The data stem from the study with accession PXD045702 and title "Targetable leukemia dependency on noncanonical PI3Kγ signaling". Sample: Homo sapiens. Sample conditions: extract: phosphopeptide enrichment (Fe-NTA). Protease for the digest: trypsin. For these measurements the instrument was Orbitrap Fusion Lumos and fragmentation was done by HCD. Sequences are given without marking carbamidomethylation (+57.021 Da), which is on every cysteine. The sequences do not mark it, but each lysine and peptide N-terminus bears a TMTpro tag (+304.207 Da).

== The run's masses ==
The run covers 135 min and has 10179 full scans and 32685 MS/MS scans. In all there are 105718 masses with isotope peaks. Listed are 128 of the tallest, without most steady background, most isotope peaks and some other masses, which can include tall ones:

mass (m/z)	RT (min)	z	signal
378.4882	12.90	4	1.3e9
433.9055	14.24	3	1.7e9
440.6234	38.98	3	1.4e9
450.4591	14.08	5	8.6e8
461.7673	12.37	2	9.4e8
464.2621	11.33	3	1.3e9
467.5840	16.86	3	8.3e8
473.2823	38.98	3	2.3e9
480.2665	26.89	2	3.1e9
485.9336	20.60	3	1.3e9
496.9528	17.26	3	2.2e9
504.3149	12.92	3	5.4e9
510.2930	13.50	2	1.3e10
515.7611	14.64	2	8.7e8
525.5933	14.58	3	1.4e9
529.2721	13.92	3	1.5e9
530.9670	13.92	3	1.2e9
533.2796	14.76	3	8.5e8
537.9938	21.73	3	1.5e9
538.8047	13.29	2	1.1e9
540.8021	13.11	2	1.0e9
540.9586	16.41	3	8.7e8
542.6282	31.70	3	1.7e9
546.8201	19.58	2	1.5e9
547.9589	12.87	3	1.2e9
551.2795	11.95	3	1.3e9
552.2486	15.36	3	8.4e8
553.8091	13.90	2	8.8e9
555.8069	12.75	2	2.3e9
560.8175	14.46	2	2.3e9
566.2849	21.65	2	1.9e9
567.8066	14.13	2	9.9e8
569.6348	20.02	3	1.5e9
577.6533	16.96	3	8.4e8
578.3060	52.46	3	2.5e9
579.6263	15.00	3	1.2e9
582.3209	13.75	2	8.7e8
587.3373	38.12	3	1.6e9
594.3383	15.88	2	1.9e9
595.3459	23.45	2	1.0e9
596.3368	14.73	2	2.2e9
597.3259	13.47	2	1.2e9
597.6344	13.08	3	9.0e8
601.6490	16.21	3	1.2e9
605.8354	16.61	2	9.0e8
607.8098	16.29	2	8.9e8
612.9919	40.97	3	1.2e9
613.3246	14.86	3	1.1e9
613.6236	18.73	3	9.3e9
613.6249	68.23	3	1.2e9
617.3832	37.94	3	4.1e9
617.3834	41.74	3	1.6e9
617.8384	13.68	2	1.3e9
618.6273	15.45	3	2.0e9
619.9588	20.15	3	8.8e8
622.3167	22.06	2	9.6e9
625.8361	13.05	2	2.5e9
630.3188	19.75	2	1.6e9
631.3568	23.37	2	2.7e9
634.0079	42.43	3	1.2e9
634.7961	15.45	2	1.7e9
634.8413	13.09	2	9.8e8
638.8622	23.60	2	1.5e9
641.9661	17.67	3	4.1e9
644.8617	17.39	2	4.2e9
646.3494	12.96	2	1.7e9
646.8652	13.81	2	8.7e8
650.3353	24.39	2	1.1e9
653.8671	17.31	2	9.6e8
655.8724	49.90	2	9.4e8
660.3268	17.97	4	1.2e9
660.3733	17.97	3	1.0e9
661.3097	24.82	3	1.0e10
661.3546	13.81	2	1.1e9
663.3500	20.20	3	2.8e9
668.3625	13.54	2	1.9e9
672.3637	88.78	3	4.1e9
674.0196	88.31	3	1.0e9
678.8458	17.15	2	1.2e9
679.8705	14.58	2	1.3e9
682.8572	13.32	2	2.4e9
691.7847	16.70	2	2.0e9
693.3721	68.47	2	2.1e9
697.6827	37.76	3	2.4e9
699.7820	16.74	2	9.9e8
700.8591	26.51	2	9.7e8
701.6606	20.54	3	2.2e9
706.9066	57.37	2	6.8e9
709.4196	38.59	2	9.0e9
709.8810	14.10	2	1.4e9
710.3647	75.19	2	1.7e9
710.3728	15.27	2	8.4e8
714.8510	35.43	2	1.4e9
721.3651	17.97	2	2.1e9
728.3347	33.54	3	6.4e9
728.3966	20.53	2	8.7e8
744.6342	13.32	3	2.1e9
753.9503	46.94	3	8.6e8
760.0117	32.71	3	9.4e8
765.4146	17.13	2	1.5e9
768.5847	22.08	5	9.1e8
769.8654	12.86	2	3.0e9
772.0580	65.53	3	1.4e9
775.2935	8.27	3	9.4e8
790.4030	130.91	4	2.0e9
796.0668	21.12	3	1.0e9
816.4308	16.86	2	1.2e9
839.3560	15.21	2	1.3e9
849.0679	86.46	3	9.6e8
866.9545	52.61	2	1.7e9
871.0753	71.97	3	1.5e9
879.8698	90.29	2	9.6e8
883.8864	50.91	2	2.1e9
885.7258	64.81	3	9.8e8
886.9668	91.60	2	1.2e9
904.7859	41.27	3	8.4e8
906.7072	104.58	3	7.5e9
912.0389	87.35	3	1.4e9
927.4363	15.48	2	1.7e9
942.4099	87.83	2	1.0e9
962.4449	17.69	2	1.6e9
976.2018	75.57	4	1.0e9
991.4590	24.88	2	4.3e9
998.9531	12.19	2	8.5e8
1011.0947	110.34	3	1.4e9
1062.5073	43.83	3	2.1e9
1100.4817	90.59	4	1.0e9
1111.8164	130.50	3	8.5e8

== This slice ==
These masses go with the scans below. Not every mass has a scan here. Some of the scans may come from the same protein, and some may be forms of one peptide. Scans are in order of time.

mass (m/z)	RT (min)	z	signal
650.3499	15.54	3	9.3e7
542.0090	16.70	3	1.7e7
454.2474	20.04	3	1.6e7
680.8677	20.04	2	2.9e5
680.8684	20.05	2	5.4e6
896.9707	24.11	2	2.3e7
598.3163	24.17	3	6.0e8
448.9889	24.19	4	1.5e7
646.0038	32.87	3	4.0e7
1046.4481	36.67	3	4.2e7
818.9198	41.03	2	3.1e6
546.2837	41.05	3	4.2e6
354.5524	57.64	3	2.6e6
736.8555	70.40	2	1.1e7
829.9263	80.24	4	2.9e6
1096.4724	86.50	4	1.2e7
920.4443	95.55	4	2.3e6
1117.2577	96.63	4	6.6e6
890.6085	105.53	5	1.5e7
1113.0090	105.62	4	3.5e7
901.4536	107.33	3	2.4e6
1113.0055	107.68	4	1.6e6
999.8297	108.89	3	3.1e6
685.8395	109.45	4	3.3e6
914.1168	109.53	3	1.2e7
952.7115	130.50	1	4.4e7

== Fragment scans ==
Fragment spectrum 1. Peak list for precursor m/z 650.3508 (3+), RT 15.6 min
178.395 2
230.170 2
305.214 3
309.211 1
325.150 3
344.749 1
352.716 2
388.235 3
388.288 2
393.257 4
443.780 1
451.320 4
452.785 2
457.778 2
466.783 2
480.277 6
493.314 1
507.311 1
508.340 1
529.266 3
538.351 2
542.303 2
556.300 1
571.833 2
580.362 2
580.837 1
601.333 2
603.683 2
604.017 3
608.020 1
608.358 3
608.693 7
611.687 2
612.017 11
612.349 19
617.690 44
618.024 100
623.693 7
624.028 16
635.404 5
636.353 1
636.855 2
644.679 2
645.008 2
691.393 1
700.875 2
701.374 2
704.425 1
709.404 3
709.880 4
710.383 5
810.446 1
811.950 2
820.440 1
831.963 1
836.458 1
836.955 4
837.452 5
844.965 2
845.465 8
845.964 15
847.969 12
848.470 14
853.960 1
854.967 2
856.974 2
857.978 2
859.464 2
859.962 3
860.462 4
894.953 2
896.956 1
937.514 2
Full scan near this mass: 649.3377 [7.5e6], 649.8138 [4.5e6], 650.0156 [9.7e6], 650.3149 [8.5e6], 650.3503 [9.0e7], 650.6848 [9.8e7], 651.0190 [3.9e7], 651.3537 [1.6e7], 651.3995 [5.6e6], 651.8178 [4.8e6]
Sequence: RRVS(ph)EVEEEK
Match confidence: secure
Could also be: none in contention
Protein: U4/U6.U5 tri-snRNP-associated protein 1 (SART1, O43290)
Peak annotations: 451.320 -> y1; 580.362 -> y2; 709.404 -> y3; 937.514 -> y5; 309.211 -> b2^2; 556.300 -> b6^2; 691.393 -> y3-H2O; 820.440 -> y4-H2O; 393.257 -> b4-H3PO4^2; 457.778 -> b5-H3PO4^2; 507.311 -> b6-H3PO4^2; 571.833 -> b7-H3PO4^2; 636.353 -> b8-H3PO4^2; 700.875 -> b9-H3PO4^2; 617.690 -> prec-H3PO4^3; 644.679 -> prec-NH3^3; 305.214 -> cleaved tag; 636.855 -> b8-H3PO4^2 13C; 645.008 -> prec-NH3^3 13C; 701.374 -> b9-H3PO4^2 13C

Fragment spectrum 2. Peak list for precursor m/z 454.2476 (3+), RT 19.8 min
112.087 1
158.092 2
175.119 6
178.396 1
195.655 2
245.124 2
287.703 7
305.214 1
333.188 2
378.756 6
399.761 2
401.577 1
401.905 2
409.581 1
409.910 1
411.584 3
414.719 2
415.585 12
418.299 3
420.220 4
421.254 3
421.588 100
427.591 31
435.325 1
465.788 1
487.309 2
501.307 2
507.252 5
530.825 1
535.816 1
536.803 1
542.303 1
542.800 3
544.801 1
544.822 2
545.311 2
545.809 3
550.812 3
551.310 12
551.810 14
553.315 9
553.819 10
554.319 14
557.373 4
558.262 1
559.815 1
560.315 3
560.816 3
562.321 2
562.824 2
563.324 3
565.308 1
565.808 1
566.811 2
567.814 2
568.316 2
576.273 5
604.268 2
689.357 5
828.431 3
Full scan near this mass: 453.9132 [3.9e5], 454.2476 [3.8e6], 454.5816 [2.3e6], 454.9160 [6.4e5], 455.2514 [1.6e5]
Sequence: IRLS(ph)SSASR
Match confidence: secure
Could also be: none in contention
Protein: YTH domain-containing protein 1 (YTHDC1, Q96MU7)
Peak annotations: 175.119 -> y1; 333.188 -> y3; 420.220 -> y4; 507.252 -> y5; 418.299 -> b1; 287.703 -> b2^2; 158.092 -> y1-NH3; 245.124 -> y2-NH3; 576.273 -> y6-H3PO4; 689.357 -> y7-H3PO4; 557.373 -> b2-NH3; 378.756 -> b4-H3PO4^2; 465.788 -> b6-H3PO4^2; 501.307 -> b7-H3PO4^2; 544.822 -> b8-H3PO4^2; 421.588 -> prec-H3PO4^3; 112.087 -> immonium R-NH3; 305.214 -> cleaved tag

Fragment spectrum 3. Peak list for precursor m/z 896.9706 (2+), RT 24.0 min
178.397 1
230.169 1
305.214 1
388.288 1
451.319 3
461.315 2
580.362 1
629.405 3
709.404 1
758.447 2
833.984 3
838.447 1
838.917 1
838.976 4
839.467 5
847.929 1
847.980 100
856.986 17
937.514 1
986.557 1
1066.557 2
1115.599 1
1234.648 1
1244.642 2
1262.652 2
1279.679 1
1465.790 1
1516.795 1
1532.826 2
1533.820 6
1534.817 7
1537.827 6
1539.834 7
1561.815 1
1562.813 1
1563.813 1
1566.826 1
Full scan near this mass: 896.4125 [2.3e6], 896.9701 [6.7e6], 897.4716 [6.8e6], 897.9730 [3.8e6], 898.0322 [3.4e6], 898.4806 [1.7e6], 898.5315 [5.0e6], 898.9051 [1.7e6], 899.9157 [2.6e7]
Against scan 1, this peptide measures about 156.10 Da lighter. The peaks in common include scan 1's y1, y2, y3 and y5.
Sequence: RVS(ph)EVEEEK
Match confidence: secure
Could also be: none in contention
Protein: U4/U6.U5 tri-snRNP-associated protein 1 (SART1, O43290)
Peak annotations: 451.319 -> y1; 580.362 -> y2; 709.404 -> y3; 838.447 -> y4; 937.514 -> y5; 1066.557 -> y6; 461.315 -> b1; 1234.648 -> y8-H3PO4; 629.405 -> b3-H3PO4; 758.447 -> b4-H3PO4; 986.557 -> b6-H3PO4; 1115.599 -> b7-H3PO4; 1244.642 -> b8-H3PO4; 847.980 -> prec-H3PO4^2; 305.214 -> cleaved tag

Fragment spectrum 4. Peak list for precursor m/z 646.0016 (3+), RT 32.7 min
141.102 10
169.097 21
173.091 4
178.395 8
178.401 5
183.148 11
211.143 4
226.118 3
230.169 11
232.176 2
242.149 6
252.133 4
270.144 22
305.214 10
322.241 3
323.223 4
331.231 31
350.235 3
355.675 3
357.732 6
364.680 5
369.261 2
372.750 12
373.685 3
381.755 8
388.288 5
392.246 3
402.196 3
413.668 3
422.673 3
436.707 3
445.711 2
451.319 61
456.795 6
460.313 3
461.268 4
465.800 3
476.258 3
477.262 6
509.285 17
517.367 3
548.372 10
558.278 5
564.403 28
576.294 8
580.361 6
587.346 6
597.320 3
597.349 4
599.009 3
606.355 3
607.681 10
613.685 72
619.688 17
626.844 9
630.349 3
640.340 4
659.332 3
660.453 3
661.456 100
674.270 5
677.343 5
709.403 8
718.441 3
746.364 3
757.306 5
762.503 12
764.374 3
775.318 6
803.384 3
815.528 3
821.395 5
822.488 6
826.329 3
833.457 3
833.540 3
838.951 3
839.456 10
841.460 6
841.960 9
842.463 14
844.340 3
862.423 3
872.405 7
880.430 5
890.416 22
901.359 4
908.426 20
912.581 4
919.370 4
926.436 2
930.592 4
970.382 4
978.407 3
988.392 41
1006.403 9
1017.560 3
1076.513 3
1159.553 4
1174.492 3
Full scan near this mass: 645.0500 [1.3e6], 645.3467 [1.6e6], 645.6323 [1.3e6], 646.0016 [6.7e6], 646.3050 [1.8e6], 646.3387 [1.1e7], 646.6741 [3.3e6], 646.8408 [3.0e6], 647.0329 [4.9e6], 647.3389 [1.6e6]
Sequence: SS(ph)DTSGSPATPLK
Match confidence: probable
Could also be: none in contention
Protein: Amyloid beta A4 precursor protein-binding family B member 1-interacting protein (APBB1IP, Q7Z5R6)
Peak annotations: 451.319 -> y1; 564.403 -> y2; 661.456 -> y3; 331.231 -> y3^2; 762.503 -> y4; 381.755 -> y4^2; 833.540 -> y5; 930.592 -> y6; 465.800 -> y6^2; 392.246 -> b1; 674.270 -> b3; 775.318 -> b4; 919.370 -> b6; 1006.403 -> b7; 1174.492 -> b9; 372.750 -> y4-H2O^2; 815.528 -> y5-H2O; 912.581 -> y6-H2O; 456.795 -> y6-H2O^2; 461.268 -> b2-H3PO4; 576.294 -> b3-H3PO4; 677.343 -> b4-H3PO4; 757.306 -> b4-H2O; 764.374 -> b5-H3PO4; 844.340 -> b5-H2O; 821.395 -> b6-H3PO4; 901.359 -> b6-H2O; 908.426 -> b7-H3PO4; 988.392 -> b7-H2O; 1076.513 -> b9-H3PO4; 978.407 -> a7; 141.102 -> internal PA-CO; 169.097 -> internal PA; 173.091 -> internal AT; 183.148 -> internal PL-CO; 211.143 -> internal PL; 252.133 -> internal PAT-H2O; 270.144 -> internal PAT; 305.214 -> cleaved tag

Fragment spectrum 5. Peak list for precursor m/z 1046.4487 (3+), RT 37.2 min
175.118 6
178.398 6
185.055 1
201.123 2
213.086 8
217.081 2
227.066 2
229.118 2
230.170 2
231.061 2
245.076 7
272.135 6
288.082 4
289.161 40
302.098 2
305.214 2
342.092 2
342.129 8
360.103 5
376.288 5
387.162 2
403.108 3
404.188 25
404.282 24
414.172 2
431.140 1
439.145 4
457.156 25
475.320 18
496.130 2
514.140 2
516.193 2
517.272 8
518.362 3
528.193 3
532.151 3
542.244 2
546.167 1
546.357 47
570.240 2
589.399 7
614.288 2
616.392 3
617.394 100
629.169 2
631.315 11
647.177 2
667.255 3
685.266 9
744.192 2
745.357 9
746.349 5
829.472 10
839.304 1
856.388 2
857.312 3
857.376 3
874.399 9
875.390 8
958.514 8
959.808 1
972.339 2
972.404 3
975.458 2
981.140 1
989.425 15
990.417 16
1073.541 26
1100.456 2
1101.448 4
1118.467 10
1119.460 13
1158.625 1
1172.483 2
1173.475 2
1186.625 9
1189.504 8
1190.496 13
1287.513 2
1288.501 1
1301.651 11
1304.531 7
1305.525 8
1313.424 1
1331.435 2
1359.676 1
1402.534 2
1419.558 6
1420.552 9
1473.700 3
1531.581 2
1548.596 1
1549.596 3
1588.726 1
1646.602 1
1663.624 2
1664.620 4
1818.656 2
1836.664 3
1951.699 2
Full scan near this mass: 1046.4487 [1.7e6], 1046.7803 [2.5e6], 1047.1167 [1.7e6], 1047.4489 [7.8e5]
Sequence: unassigned

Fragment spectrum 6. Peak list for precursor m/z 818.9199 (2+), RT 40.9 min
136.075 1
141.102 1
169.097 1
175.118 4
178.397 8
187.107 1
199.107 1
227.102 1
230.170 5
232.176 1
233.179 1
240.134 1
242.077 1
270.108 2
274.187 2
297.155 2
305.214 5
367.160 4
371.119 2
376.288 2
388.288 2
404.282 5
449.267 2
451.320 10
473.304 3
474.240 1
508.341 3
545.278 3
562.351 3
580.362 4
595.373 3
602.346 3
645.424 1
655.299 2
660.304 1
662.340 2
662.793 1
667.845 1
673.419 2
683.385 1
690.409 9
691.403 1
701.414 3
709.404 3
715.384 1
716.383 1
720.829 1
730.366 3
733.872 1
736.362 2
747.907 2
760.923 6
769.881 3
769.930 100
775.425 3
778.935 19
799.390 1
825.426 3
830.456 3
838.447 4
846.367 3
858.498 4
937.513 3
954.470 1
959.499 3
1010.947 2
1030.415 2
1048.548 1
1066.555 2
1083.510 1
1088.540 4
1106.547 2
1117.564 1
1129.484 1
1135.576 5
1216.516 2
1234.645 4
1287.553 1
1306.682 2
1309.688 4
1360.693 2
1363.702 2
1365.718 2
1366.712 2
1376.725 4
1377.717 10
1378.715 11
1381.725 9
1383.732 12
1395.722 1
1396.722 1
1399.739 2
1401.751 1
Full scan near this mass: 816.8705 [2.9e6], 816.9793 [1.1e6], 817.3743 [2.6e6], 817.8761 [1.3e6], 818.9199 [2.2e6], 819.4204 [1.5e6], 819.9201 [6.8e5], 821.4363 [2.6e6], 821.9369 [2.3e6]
Compared with scan 3, this peptide measures about 156.10 Da lighter. Recurring here: scan 3's y1, y2, y3, y4, y5 and y6.
Sequence: VS(ph)EVEEEK
Match confidence: secure
Could also be: none in contention
Protein: U4/U6.U5 tri-snRNP-associated protein 1 (SART1, O43290)
Peak annotations: 451.320 -> y1; 580.362 -> y2; 709.404 -> y3; 838.447 -> y4; 937.513 -> y5; 1066.555 -> y6; 404.282 -> b1; 799.390 -> b4; 562.351 -> y2-H2O; 1048.548 -> y6-H2O; 1135.576 -> y7-H3PO4; 473.304 -> b2-H3PO4; 602.346 -> b3-H3PO4; 701.414 -> b4-H3PO4; 830.456 -> b5-H3PO4; 959.499 -> b6-H3PO4; 1088.540 -> b7-H3PO4; 376.288 -> a1; 769.930 -> prec-H3PO4^2; 305.214 -> cleaved tag

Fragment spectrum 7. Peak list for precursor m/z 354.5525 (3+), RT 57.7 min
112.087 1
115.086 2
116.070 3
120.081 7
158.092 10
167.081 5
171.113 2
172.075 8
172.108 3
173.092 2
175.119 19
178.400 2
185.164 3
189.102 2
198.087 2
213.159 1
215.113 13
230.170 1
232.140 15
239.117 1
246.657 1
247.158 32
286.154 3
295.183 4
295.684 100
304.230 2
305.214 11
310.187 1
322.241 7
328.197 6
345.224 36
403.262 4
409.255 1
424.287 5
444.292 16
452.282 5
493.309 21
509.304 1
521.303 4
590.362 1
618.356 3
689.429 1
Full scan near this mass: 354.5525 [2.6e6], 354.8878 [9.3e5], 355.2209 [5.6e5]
Sequence: FS(-h2o)PVLGR
Match confidence: probable
Could also be: none in contention
Protein: Aladin (AAAS, Q9NRG9)
Peak annotations: 175.119 -> y1; 232.140 -> y2; 345.224 -> y3; 444.292 -> y4; 452.282 -> b1; 521.303 -> b2; 618.356 -> b3; 158.092 -> y1-NH3; 215.113 -> y2-NH3; 328.197 -> y3-NH3; 424.287 -> a1; 493.309 -> a2; 590.362 -> a3; 167.081 -> internal S(-h2o)P; 171.113 -> internal LG; 185.164 -> internal VL-CO; 213.159 -> internal VL; 112.087 -> immonium R-NH3; 120.081 -> immonium F; 305.214 -> cleaved tag

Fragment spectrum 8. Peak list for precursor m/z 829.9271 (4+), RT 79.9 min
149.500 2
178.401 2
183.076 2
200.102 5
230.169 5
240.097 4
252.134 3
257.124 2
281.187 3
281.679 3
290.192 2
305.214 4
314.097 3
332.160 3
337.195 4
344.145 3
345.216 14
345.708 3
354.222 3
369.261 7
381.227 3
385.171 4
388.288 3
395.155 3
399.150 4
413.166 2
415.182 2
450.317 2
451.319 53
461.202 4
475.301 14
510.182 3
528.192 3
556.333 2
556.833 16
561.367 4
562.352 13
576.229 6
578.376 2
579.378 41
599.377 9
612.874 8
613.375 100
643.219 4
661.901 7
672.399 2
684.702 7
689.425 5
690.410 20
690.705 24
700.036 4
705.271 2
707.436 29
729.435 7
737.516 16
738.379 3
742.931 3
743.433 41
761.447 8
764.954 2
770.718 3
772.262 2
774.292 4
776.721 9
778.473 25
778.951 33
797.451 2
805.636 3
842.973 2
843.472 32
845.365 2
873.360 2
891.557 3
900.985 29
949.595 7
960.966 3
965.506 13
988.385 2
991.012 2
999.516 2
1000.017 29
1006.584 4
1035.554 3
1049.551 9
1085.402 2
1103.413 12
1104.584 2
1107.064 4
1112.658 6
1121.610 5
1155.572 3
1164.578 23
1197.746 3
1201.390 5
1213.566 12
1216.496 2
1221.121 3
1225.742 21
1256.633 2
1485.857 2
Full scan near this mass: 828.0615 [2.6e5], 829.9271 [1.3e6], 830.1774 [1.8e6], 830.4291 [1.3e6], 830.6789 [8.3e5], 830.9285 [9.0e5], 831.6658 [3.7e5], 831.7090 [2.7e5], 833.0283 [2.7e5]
Sequence: KPDYLPYAEDES(ph)VDDLAQQK
Match confidence: secure
Could also be: none in contention
Protein: U4/U6.U5 tri-snRNP-associated protein 1 (SART1, O43290)
Peak annotations: 451.319 -> y1; 579.378 -> y2; 290.192 -> y2^2; 707.436 -> y3; 354.222 -> y3^2; 778.473 -> y4; 891.557 -> y5; 1006.584 -> y6; 1121.610 -> y7; 737.516 -> b1; 369.261 -> b1^2; 949.595 -> b3; 475.301 -> b3^2; 1112.658 -> b4; 556.833 -> b4^2; 1225.742 -> b5; 613.375 -> b5^2; 661.901 -> b6^2; 1485.857 -> b7; 743.433 -> b7^2; 778.951 -> b8^2; 843.472 -> b9^2; 900.985 -> b10^2; 965.506 -> b11^2; 1213.566 -> b15^2; 561.367 -> y2-H2O; 562.352 -> y2-NH3; 281.679 -> y2-NH3^2; 689.425 -> y3-H2O; 690.410 -> y3-NH3; 345.708 -> y3-NH3^2; 761.447 -> y4-NH3; 381.227 -> y4-NH3^2; 1104.584 -> y7-NH3; 1000.017 -> b12-H3PO4^2; 1049.551 -> b13-H3PO4^2; 1107.064 -> b14-H3PO4^2; 1164.578 -> b15-H3PO4^2; 1221.121 -> b16-H3PO4^2; 1256.633 -> b17-H3PO4^2; 1197.746 -> a5; 200.102 -> internal AQ; 257.124 -> internal QQ; 332.160 -> internal PYA; 344.145 -> internal DDL; 415.182 -> internal DDLA; 461.202 -> internal PYAE; 576.229 -> internal PYAED; 705.271 -> internal PYAEDE; 305.214 -> cleaved tag

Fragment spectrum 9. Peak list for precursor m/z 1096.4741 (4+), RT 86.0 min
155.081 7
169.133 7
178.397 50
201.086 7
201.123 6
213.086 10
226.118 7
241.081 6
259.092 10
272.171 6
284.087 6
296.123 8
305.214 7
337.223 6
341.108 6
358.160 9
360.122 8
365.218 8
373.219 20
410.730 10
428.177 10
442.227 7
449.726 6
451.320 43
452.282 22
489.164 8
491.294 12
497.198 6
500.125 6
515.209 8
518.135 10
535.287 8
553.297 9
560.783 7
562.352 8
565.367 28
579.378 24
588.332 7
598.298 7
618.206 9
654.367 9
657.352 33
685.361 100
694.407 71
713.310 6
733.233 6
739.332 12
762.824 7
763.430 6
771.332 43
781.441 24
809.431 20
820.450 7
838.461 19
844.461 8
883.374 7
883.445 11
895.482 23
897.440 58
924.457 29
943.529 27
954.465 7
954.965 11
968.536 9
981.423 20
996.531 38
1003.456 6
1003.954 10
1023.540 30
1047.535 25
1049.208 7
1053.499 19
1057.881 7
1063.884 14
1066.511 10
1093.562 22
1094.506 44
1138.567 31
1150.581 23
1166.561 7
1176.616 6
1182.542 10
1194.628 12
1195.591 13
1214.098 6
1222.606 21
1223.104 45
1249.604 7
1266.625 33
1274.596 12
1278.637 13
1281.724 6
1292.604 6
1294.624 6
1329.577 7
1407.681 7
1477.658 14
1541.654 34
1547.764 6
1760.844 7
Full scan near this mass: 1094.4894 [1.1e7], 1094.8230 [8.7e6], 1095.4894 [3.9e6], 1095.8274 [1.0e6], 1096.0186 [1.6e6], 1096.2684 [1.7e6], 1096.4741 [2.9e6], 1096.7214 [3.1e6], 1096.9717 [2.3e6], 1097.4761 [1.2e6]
Sequence: not identified

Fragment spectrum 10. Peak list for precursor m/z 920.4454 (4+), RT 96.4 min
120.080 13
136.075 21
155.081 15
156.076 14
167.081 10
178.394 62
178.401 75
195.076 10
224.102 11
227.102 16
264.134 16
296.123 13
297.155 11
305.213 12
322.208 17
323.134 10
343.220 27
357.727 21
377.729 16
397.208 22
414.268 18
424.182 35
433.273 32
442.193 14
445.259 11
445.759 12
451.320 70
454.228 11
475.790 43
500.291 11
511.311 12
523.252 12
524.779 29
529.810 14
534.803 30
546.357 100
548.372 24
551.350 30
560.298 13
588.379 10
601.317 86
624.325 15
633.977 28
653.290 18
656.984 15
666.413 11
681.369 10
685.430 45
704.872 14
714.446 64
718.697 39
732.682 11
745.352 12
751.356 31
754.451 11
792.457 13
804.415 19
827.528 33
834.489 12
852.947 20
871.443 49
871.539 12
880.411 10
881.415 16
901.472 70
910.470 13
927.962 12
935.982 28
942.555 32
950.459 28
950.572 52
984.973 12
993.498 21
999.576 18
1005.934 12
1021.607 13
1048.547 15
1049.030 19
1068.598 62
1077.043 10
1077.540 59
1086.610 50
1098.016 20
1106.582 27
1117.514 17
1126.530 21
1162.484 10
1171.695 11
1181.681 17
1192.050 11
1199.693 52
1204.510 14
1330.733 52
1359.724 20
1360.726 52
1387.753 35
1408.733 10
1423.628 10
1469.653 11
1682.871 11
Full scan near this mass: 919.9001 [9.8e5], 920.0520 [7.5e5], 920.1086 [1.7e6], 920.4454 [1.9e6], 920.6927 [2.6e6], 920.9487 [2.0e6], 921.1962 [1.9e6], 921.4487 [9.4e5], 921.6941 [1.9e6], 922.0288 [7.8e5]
Sequence: no reliable match

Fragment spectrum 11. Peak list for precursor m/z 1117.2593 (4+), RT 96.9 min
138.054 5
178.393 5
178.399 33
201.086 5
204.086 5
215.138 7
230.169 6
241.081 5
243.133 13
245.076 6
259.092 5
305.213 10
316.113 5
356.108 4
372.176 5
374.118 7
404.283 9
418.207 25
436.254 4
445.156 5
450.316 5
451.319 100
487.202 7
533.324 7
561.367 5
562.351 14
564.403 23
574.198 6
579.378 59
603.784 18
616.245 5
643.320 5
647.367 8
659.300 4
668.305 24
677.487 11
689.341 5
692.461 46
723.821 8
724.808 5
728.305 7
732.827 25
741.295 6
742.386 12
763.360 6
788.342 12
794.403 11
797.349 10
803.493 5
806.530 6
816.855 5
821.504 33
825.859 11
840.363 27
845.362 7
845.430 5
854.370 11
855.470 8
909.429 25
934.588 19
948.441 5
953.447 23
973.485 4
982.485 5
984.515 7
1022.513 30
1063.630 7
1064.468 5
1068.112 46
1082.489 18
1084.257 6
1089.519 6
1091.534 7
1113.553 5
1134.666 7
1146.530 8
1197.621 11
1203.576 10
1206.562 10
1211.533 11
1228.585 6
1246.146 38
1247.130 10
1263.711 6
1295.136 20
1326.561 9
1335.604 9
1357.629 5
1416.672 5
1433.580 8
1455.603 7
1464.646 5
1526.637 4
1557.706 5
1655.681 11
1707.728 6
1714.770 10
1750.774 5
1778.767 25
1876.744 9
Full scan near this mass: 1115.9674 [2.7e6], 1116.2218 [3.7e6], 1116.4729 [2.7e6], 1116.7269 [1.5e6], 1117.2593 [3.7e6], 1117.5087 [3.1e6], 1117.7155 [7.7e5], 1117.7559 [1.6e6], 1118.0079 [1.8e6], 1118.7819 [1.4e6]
Sequence: VENM(ox)DIS(ph)DEEEGGAPPPGS(ph)PQVLEEDEAELELQK with an M+1 precursor
Match confidence: secure
Could also be: none in contention
Protein: U4/U6.U5 tri-snRNP-associated protein 1 (SART1, O43290)
Peak annotations: 451.319 -> y1; 579.378 -> y2; 692.461 -> y3; 821.504 -> y4; 934.588 -> y5; 1063.630 -> y6; 1134.666 -> y7; 1263.711 -> y8; 1295.136 -> y20^2; 404.283 -> b1; 533.324 -> b2; 647.367 -> b3; 794.403 -> b4; 909.429 -> b5; 1022.513 -> b6; 1433.580 -> b9; 1876.744 -> b14; 561.367 -> y2-H2O; 562.351 -> y2-NH3; 803.493 -> y4-H2O; 1197.621 -> y19-H3PO4^2; 1246.146 -> y20-H3PO4^2; 845.430 -> b5-CH4SO; 1091.534 -> b7-H3PO4; 1206.562 -> b8-H3PO4; 1335.604 -> b9-H3PO4; 1464.646 -> b10-H3PO4; 1707.728 -> b13-H3PO4; 201.086 -> internal EA; 215.138 -> internal LE-CO; 241.081 -> internal EE-H2O; 243.133 -> internal LE; 245.076 -> internal DE; 259.092 -> internal EE; 316.113 -> internal EEG; 356.108 -> internal DEE-H2O; 372.176 -> internal LEE; 374.118 -> internal DEE; 445.156 -> internal EEEG; 487.202 -> internal LEED; 305.213 -> cleaved tag

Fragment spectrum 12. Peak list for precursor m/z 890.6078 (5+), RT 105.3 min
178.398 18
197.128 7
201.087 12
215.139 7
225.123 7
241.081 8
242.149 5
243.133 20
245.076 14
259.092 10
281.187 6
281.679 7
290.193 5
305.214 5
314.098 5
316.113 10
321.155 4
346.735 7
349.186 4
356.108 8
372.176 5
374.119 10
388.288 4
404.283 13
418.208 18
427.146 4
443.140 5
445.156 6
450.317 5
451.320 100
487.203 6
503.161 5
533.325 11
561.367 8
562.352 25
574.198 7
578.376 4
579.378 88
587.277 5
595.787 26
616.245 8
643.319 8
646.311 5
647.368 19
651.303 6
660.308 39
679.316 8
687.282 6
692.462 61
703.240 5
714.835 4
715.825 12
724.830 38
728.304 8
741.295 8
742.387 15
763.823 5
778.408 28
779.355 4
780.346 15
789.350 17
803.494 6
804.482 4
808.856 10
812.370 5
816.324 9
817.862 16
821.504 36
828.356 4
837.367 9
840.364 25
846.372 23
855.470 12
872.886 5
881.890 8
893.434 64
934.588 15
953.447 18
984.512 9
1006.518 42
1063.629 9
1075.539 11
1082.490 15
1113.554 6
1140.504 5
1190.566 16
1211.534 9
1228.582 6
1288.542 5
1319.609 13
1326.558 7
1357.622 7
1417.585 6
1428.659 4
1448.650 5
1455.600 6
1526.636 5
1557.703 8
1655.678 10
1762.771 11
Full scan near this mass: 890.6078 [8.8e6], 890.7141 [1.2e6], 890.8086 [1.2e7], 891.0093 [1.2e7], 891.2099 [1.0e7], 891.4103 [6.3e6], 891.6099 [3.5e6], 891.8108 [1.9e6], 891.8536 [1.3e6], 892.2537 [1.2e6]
Sequence: VENMDIS(ph)DEEEGGAPPPGS(ph)PQVLEEDEAELELQK
Match confidence: secure
Could also be: none in contention
Protein: U4/U6.U5 tri-snRNP-associated protein 1 (SART1, O43290)
Peak annotations: 451.320 -> y1; 579.378 -> y2; 290.193 -> y2^2; 692.462 -> y3; 346.735 -> y3^2; 821.504 -> y4; 934.588 -> y5; 1063.629 -> y6; 404.283 -> b1; 533.325 -> b2; 647.368 -> b3; 778.408 -> b4; 893.434 -> b5; 1006.518 -> b6; 1288.542 -> b8; 1417.585 -> b9; 561.367 -> y2-H2O; 562.352 -> y2-NH3; 281.679 -> y2-NH3^2; 803.494 -> y4-H2O; 804.482 -> y4-NH3; 1075.539 -> b7-H3PO4; 1190.566 -> b8-H3PO4; 1319.609 -> b9-H3PO4; 1448.650 -> b10-H3PO4; 1762.771 -> b14-H3PO4; 201.087 -> internal EA; 215.139 -> internal LE-CO; 225.123 -> internal LE-H2O; 241.081 -> internal EE-H2O; 242.149 -> internal LQ; 243.133 -> internal LE; 245.076 -> internal DE; 259.092 -> internal EE; 316.113 -> internal EEG; 349.186 -> internal PPPG; 356.108 -> internal DEE-H2O; 372.176 -> internal LEE; 374.119 -> internal DEE; 445.156 -> internal EEEG; 487.203 -> internal LEED; 503.161 -> internal DEEE; 305.214 -> cleaved tag

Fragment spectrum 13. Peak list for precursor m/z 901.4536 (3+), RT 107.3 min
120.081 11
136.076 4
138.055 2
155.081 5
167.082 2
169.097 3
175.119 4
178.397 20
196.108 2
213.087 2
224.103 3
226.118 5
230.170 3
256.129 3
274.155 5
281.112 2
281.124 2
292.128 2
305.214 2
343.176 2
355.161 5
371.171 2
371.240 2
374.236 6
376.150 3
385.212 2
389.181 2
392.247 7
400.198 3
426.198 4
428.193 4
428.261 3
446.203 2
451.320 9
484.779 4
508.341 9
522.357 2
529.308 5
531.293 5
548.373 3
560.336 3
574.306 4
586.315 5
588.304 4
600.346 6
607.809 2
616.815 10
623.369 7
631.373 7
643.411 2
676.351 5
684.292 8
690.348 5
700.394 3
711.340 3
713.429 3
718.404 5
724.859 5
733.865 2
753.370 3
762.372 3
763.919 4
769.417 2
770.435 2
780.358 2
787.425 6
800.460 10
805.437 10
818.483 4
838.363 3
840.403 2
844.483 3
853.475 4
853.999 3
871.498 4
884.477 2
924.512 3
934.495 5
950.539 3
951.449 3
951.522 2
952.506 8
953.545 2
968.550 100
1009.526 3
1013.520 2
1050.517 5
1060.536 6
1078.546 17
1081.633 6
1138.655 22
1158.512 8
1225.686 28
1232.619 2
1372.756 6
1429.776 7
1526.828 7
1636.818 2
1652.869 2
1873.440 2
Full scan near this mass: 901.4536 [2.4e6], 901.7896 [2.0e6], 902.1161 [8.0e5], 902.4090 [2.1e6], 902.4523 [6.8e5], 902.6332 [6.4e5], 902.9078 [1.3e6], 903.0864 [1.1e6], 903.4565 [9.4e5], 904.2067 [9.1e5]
Sequence: SPAASSFGS(ph)PGFSGLPASLATGPVR
Match confidence: secure
Could also be: none in contention
Protein: Nucleoporin NUP42 (NUP42, O15504)
Peak annotations: 175.119 -> y1; 371.240 -> y3; 428.261 -> y4; 529.308 -> y5; 600.346 -> y6; 713.429 -> y7; 800.460 -> y8; 871.498 -> y9; 968.550 -> y10; 484.779 -> y10^2; 1081.633 -> y11; 1138.655 -> y12; 1225.686 -> y13; 1372.756 -> y14; 1429.776 -> y15; 1526.828 -> y16; 763.919 -> y16^2; 392.247 -> b1; 560.336 -> b3; 631.373 -> b4; 718.404 -> b5; 805.437 -> b6; 952.506 -> b7; 1009.526 -> b8; 950.539 -> y10-H2O; 951.522 -> y10-NH3; 1652.869 -> y18-H3PO4; 700.394 -> b5-H2O; 787.425 -> b6-H2O; 934.495 -> b7-H2O; 1078.546 -> b9-H3PO4; 1158.512 -> b9-H2O; 1232.619 -> b11-H3PO4; 1636.818 -> b15-H3PO4; 924.512 -> a7; 155.081 -> internal PG; 169.097 -> internal PA; 256.129 -> internal PAS; 292.128 -> internal SFG; 389.181 -> internal PGFS; 446.203 -> internal PGFSG; 120.081 -> immonium F; 305.214 -> cleaved tag

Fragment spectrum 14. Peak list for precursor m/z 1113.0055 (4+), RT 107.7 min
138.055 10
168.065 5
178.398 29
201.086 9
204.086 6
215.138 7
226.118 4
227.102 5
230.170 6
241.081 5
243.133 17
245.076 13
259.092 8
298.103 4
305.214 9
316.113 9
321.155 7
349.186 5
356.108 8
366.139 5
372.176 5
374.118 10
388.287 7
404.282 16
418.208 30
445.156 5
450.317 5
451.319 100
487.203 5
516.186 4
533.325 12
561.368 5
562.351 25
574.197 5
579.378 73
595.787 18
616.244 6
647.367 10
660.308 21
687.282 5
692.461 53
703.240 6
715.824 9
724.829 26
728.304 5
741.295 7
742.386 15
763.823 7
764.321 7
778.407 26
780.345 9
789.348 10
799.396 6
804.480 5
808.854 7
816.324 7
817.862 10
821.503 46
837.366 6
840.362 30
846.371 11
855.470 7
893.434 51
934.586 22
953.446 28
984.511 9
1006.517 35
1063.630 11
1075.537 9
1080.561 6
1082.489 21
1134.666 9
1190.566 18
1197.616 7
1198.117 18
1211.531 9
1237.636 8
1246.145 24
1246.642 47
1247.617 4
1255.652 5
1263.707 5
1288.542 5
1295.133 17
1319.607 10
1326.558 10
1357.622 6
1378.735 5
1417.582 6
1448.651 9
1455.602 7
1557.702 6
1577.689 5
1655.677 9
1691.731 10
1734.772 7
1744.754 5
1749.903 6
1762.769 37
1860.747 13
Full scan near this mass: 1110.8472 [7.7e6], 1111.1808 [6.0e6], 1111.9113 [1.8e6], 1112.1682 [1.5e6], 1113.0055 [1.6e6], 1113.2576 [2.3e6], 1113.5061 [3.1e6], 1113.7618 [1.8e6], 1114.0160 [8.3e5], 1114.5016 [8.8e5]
The same neutral mass as scan 12, in a different charge state, but 2 min later. The peaks in common include that scan's b8, b9, y1, y2, y3, y4, y5 and y6.
Sequence: VENMDIS(ph)DEEEGGAPPPGS(ph)PQVLEEDEAELELQK
Match confidence: secure
Could also be: none in contention
Protein: U4/U6.U5 tri-snRNP-associated protein 1 (SART1, O43290)
Peak annotations: 451.319 -> y1; 579.378 -> y2; 692.461 -> y3; 821.503 -> y4; 934.586 -> y5; 1063.630 -> y6; 1134.666 -> y7; 1263.707 -> y8; 1378.735 -> y9; 1749.903 -> y12; 1295.133 -> y20^2; 404.282 -> b1; 533.325 -> b2; 647.367 -> b3; 778.407 -> b4; 893.434 -> b5; 1006.517 -> b6; 1288.542 -> b8; 1417.582 -> b9; 1860.747 -> b14; 561.368 -> y2-H2O; 562.351 -> y2-NH3; 804.480 -> y4-NH3; 1197.616 -> y19-H3PO4^2; 1246.145 -> y20-H3PO4^2; 1075.537 -> b7-H3PO4; 1190.566 -> b8-H3PO4; 1319.607 -> b9-H3PO4; 1448.651 -> b10-H3PO4; 1577.689 -> b11-H3PO4; 1691.731 -> b13-H3PO4; 1762.769 -> b14-H3PO4; 201.086 -> internal EA; 215.138 -> internal LE-CO; 226.118 -> internal PQ; 241.081 -> internal EE-H2O; 243.133 -> internal LE; 245.076 -> internal DE; 259.092 -> internal EE; 298.103 -> internal EEG-H2O; 316.113 -> internal EEG; 349.186 -> internal PPPG; 356.108 -> internal DEE-H2O; 372.176 -> internal LEE; 374.118 -> internal DEE; 445.156 -> internal EEEG; 487.203 -> internal LEED; 516.186 -> internal PPPGS(ph); 305.214 -> cleaved tag; 1198.117 -> y19-H3PO4^2 13C; 1246.642 -> y20-H3PO4^2 13C

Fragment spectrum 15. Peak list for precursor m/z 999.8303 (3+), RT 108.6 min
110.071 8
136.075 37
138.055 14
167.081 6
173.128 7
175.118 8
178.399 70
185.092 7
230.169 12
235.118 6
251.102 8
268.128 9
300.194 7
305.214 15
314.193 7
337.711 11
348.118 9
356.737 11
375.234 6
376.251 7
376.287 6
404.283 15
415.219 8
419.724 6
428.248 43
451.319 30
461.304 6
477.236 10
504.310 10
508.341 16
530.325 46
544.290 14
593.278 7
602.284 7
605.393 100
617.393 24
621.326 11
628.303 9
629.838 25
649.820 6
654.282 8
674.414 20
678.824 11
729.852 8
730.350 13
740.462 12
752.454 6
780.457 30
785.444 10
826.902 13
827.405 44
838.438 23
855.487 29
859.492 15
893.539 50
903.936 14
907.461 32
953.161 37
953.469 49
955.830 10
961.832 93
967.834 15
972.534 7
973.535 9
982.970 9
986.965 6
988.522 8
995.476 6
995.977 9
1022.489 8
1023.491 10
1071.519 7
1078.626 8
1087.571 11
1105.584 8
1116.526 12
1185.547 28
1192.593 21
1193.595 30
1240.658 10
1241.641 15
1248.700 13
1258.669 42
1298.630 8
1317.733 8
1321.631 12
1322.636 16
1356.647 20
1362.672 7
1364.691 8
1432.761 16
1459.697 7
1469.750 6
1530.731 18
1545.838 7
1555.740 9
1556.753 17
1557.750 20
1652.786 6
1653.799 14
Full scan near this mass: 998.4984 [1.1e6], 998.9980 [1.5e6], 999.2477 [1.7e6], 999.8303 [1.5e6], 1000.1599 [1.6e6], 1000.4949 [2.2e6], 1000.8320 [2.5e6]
Sequence: AQLYLPSTS(ph)PPHEGLDGFAQELSR
Match confidence: favoured
Could also be: AQLYLPS(ph)TSPPHEGLDGFAQELSR, outside chance; AQLYLPST(ph)SPPHEGLDGFAQELSR, outside chance
Same sequence; the site is what is uncertain.
Protein: Centrobin (CNTROB, Q8N137)
Peak annotations (best match): 175.118 -> y1; 375.234 -> y3; 907.461 -> y8; 1022.489 -> y9; 1192.593 -> y11; 1321.631 -> y12; 729.852 -> y13^2; 1555.740 -> y14; 1652.786 -> y15; 826.902 -> y15^2; 376.251 -> b1; 504.310 -> b2; 617.393 -> b3; 780.457 -> b4; 893.539 -> b5; 110.071 -> immonium H; 136.075 -> immonium Y; 305.214 -> cleaved tag; 730.350 -> y13^2 13C; 1023.491 -> y9 13C; 1193.595 -> y11 13C; 1322.636 -> y12 13C; 1556.753 -> y14 13C; 1557.750 -> y14 13C2

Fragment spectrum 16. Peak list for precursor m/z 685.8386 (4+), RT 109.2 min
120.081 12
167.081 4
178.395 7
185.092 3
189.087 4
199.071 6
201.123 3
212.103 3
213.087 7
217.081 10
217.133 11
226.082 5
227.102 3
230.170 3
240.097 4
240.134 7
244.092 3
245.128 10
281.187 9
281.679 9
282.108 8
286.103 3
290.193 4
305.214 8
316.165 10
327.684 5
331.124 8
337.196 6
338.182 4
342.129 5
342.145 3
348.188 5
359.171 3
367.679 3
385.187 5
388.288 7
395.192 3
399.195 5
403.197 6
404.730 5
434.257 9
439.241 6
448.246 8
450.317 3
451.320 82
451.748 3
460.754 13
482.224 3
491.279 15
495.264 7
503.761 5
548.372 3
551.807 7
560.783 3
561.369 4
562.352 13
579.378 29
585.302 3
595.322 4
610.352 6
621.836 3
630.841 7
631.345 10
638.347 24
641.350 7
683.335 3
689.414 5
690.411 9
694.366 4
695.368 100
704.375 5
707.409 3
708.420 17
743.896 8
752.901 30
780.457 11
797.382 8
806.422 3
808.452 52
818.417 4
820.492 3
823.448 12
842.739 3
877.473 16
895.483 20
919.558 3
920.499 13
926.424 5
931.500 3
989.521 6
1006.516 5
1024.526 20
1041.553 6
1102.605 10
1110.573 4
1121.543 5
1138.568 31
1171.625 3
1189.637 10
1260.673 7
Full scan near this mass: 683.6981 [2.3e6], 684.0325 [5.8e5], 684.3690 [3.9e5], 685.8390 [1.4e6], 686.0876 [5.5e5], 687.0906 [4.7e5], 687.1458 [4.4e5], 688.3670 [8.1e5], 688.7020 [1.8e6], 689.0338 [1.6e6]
Sequence: EGFGLSENPFASLS(ph)PDEQK
Match confidence: secure
Could also be: none in contention
Protein: Nucleoporin NUP42 (NUP42, O15504)
Peak annotations: 451.320 -> y1; 579.378 -> y2; 290.193 -> y2^2; 708.420 -> y3; 823.448 -> y4; 920.499 -> y5; 460.754 -> y5^2; 434.257 -> b1; 491.279 -> b2; 638.347 -> b3; 695.368 -> b4; 808.452 -> b5; 895.483 -> b6; 1024.526 -> b7; 1138.568 -> b8; 561.369 -> y2-H2O; 562.352 -> y2-NH3; 281.679 -> y2-NH3^2; 690.411 -> y3-H2O; 806.422 -> y4-NH3; 451.748 -> y5-H2O^2; 989.521 -> y6-H3PO4; 495.264 -> y6-H3PO4^2; 1102.605 -> y7-H3PO4; 551.807 -> y7-H3PO4^2; 1189.637 -> y8-H3PO4; 595.322 -> y8-H3PO4^2; 1260.673 -> y9-H3PO4; 630.841 -> y9-H3PO4^2; 704.375 -> y10-H3PO4^2; 752.901 -> y11-H3PO4^2; 877.473 -> b6-H2O; 1006.516 -> b7-H2O; 1121.543 -> b8-NH3; 610.352 -> a3; 780.457 -> a5; 1110.573 -> a8; 185.092 -> internal PD-CO; 189.087 -> internal SE-CO; 199.071 -> internal SE-H2O; 201.123 -> internal LS; 212.103 -> internal NP; 213.087 -> internal PD; 217.081 -> internal SE; 217.133 -> internal PF-CO; 226.082 -> internal EN-H2O; 244.092 -> internal EN; 245.128 -> internal PF; 316.165 -> internal PFA; 331.124 -> internal SEN; 342.129 -> internal PDE; 359.171 -> internal NPF; 403.197 -> internal PFAS; 120.081 -> immonium F; 305.214 -> cleaved tag; 631.345 -> y9-H3PO4^2 13C

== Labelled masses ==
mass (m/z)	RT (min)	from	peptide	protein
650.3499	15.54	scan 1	RRVS(ph)EVEEEK	SART1
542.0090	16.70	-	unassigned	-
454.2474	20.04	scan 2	IRLS(ph)SSASR	YTHDC1
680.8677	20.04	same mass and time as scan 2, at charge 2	IRLS(ph)SSASR	YTHDC1
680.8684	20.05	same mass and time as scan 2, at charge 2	IRLS(ph)SSASR	YTHDC1
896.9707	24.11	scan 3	RVS(ph)EVEEEK	SART1
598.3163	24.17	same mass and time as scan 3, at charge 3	RVS(ph)EVEEEK	SART1
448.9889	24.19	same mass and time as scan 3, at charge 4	RVS(ph)EVEEEK	SART1
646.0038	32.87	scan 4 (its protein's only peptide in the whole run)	SS(ph)DTSGSPATPLK	APBB1IP (rests on one peptide)
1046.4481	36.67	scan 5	unassigned	-
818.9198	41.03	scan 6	VS(ph)EVEEEK	SART1
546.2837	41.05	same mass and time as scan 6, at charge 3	VS(ph)EVEEEK	SART1
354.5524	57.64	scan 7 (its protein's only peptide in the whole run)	FS(-h2o)PVLGR	AAAS (rests on one peptide)
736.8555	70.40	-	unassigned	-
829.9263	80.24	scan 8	KPDYLPYAEDES(ph)VDDLAQQK	SART1
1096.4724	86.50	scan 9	unassigned	-
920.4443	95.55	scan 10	unassigned	-
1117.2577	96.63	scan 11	VENM(ox)DIS(ph)DEEEGGAPPPGS(ph)PQVLEEDEAELELQK with an M+1 precursor	SART1
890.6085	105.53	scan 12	VENMDIS(ph)DEEEGGAPPPGS(ph)PQVLEEDEAELELQK	SART1
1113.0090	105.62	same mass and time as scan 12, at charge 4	VENMDIS(ph)DEEEGGAPPPGS(ph)PQVLEEDEAELELQK	SART1
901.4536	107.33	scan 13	SPAASSFGS(ph)PGFSGLPASLATGPVR	NUP42
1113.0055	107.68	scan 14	VENMDIS(ph)DEEEGGAPPPGS(ph)PQVLEEDEAELELQK	SART1
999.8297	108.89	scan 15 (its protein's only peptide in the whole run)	AQLYLPSTS(ph)PPHEGLDGFAQELSR (site uncertain)	CNTROB (rests on one peptide)
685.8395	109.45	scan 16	EGFGLSENPFASLS(ph)PDEQK	NUP42
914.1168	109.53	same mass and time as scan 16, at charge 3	EGFGLSENPFASLS(ph)PDEQK	NUP42
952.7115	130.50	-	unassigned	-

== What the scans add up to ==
- Scans 1, 3, 6, 8, 11, 12 and 14: 5 peptides of U4/U6.U5 tri-snRNP-associated protein 1 (SART1, O43290). These scans cover residues 310-329, 445-454 and 468-501 of its 800 residues.
- Scans 13 and 16: 2 peptides of Nucleoporin NUP42 (NUP42, O15504). These scans cover residues 93-111 and 305-329 of its 423 residues.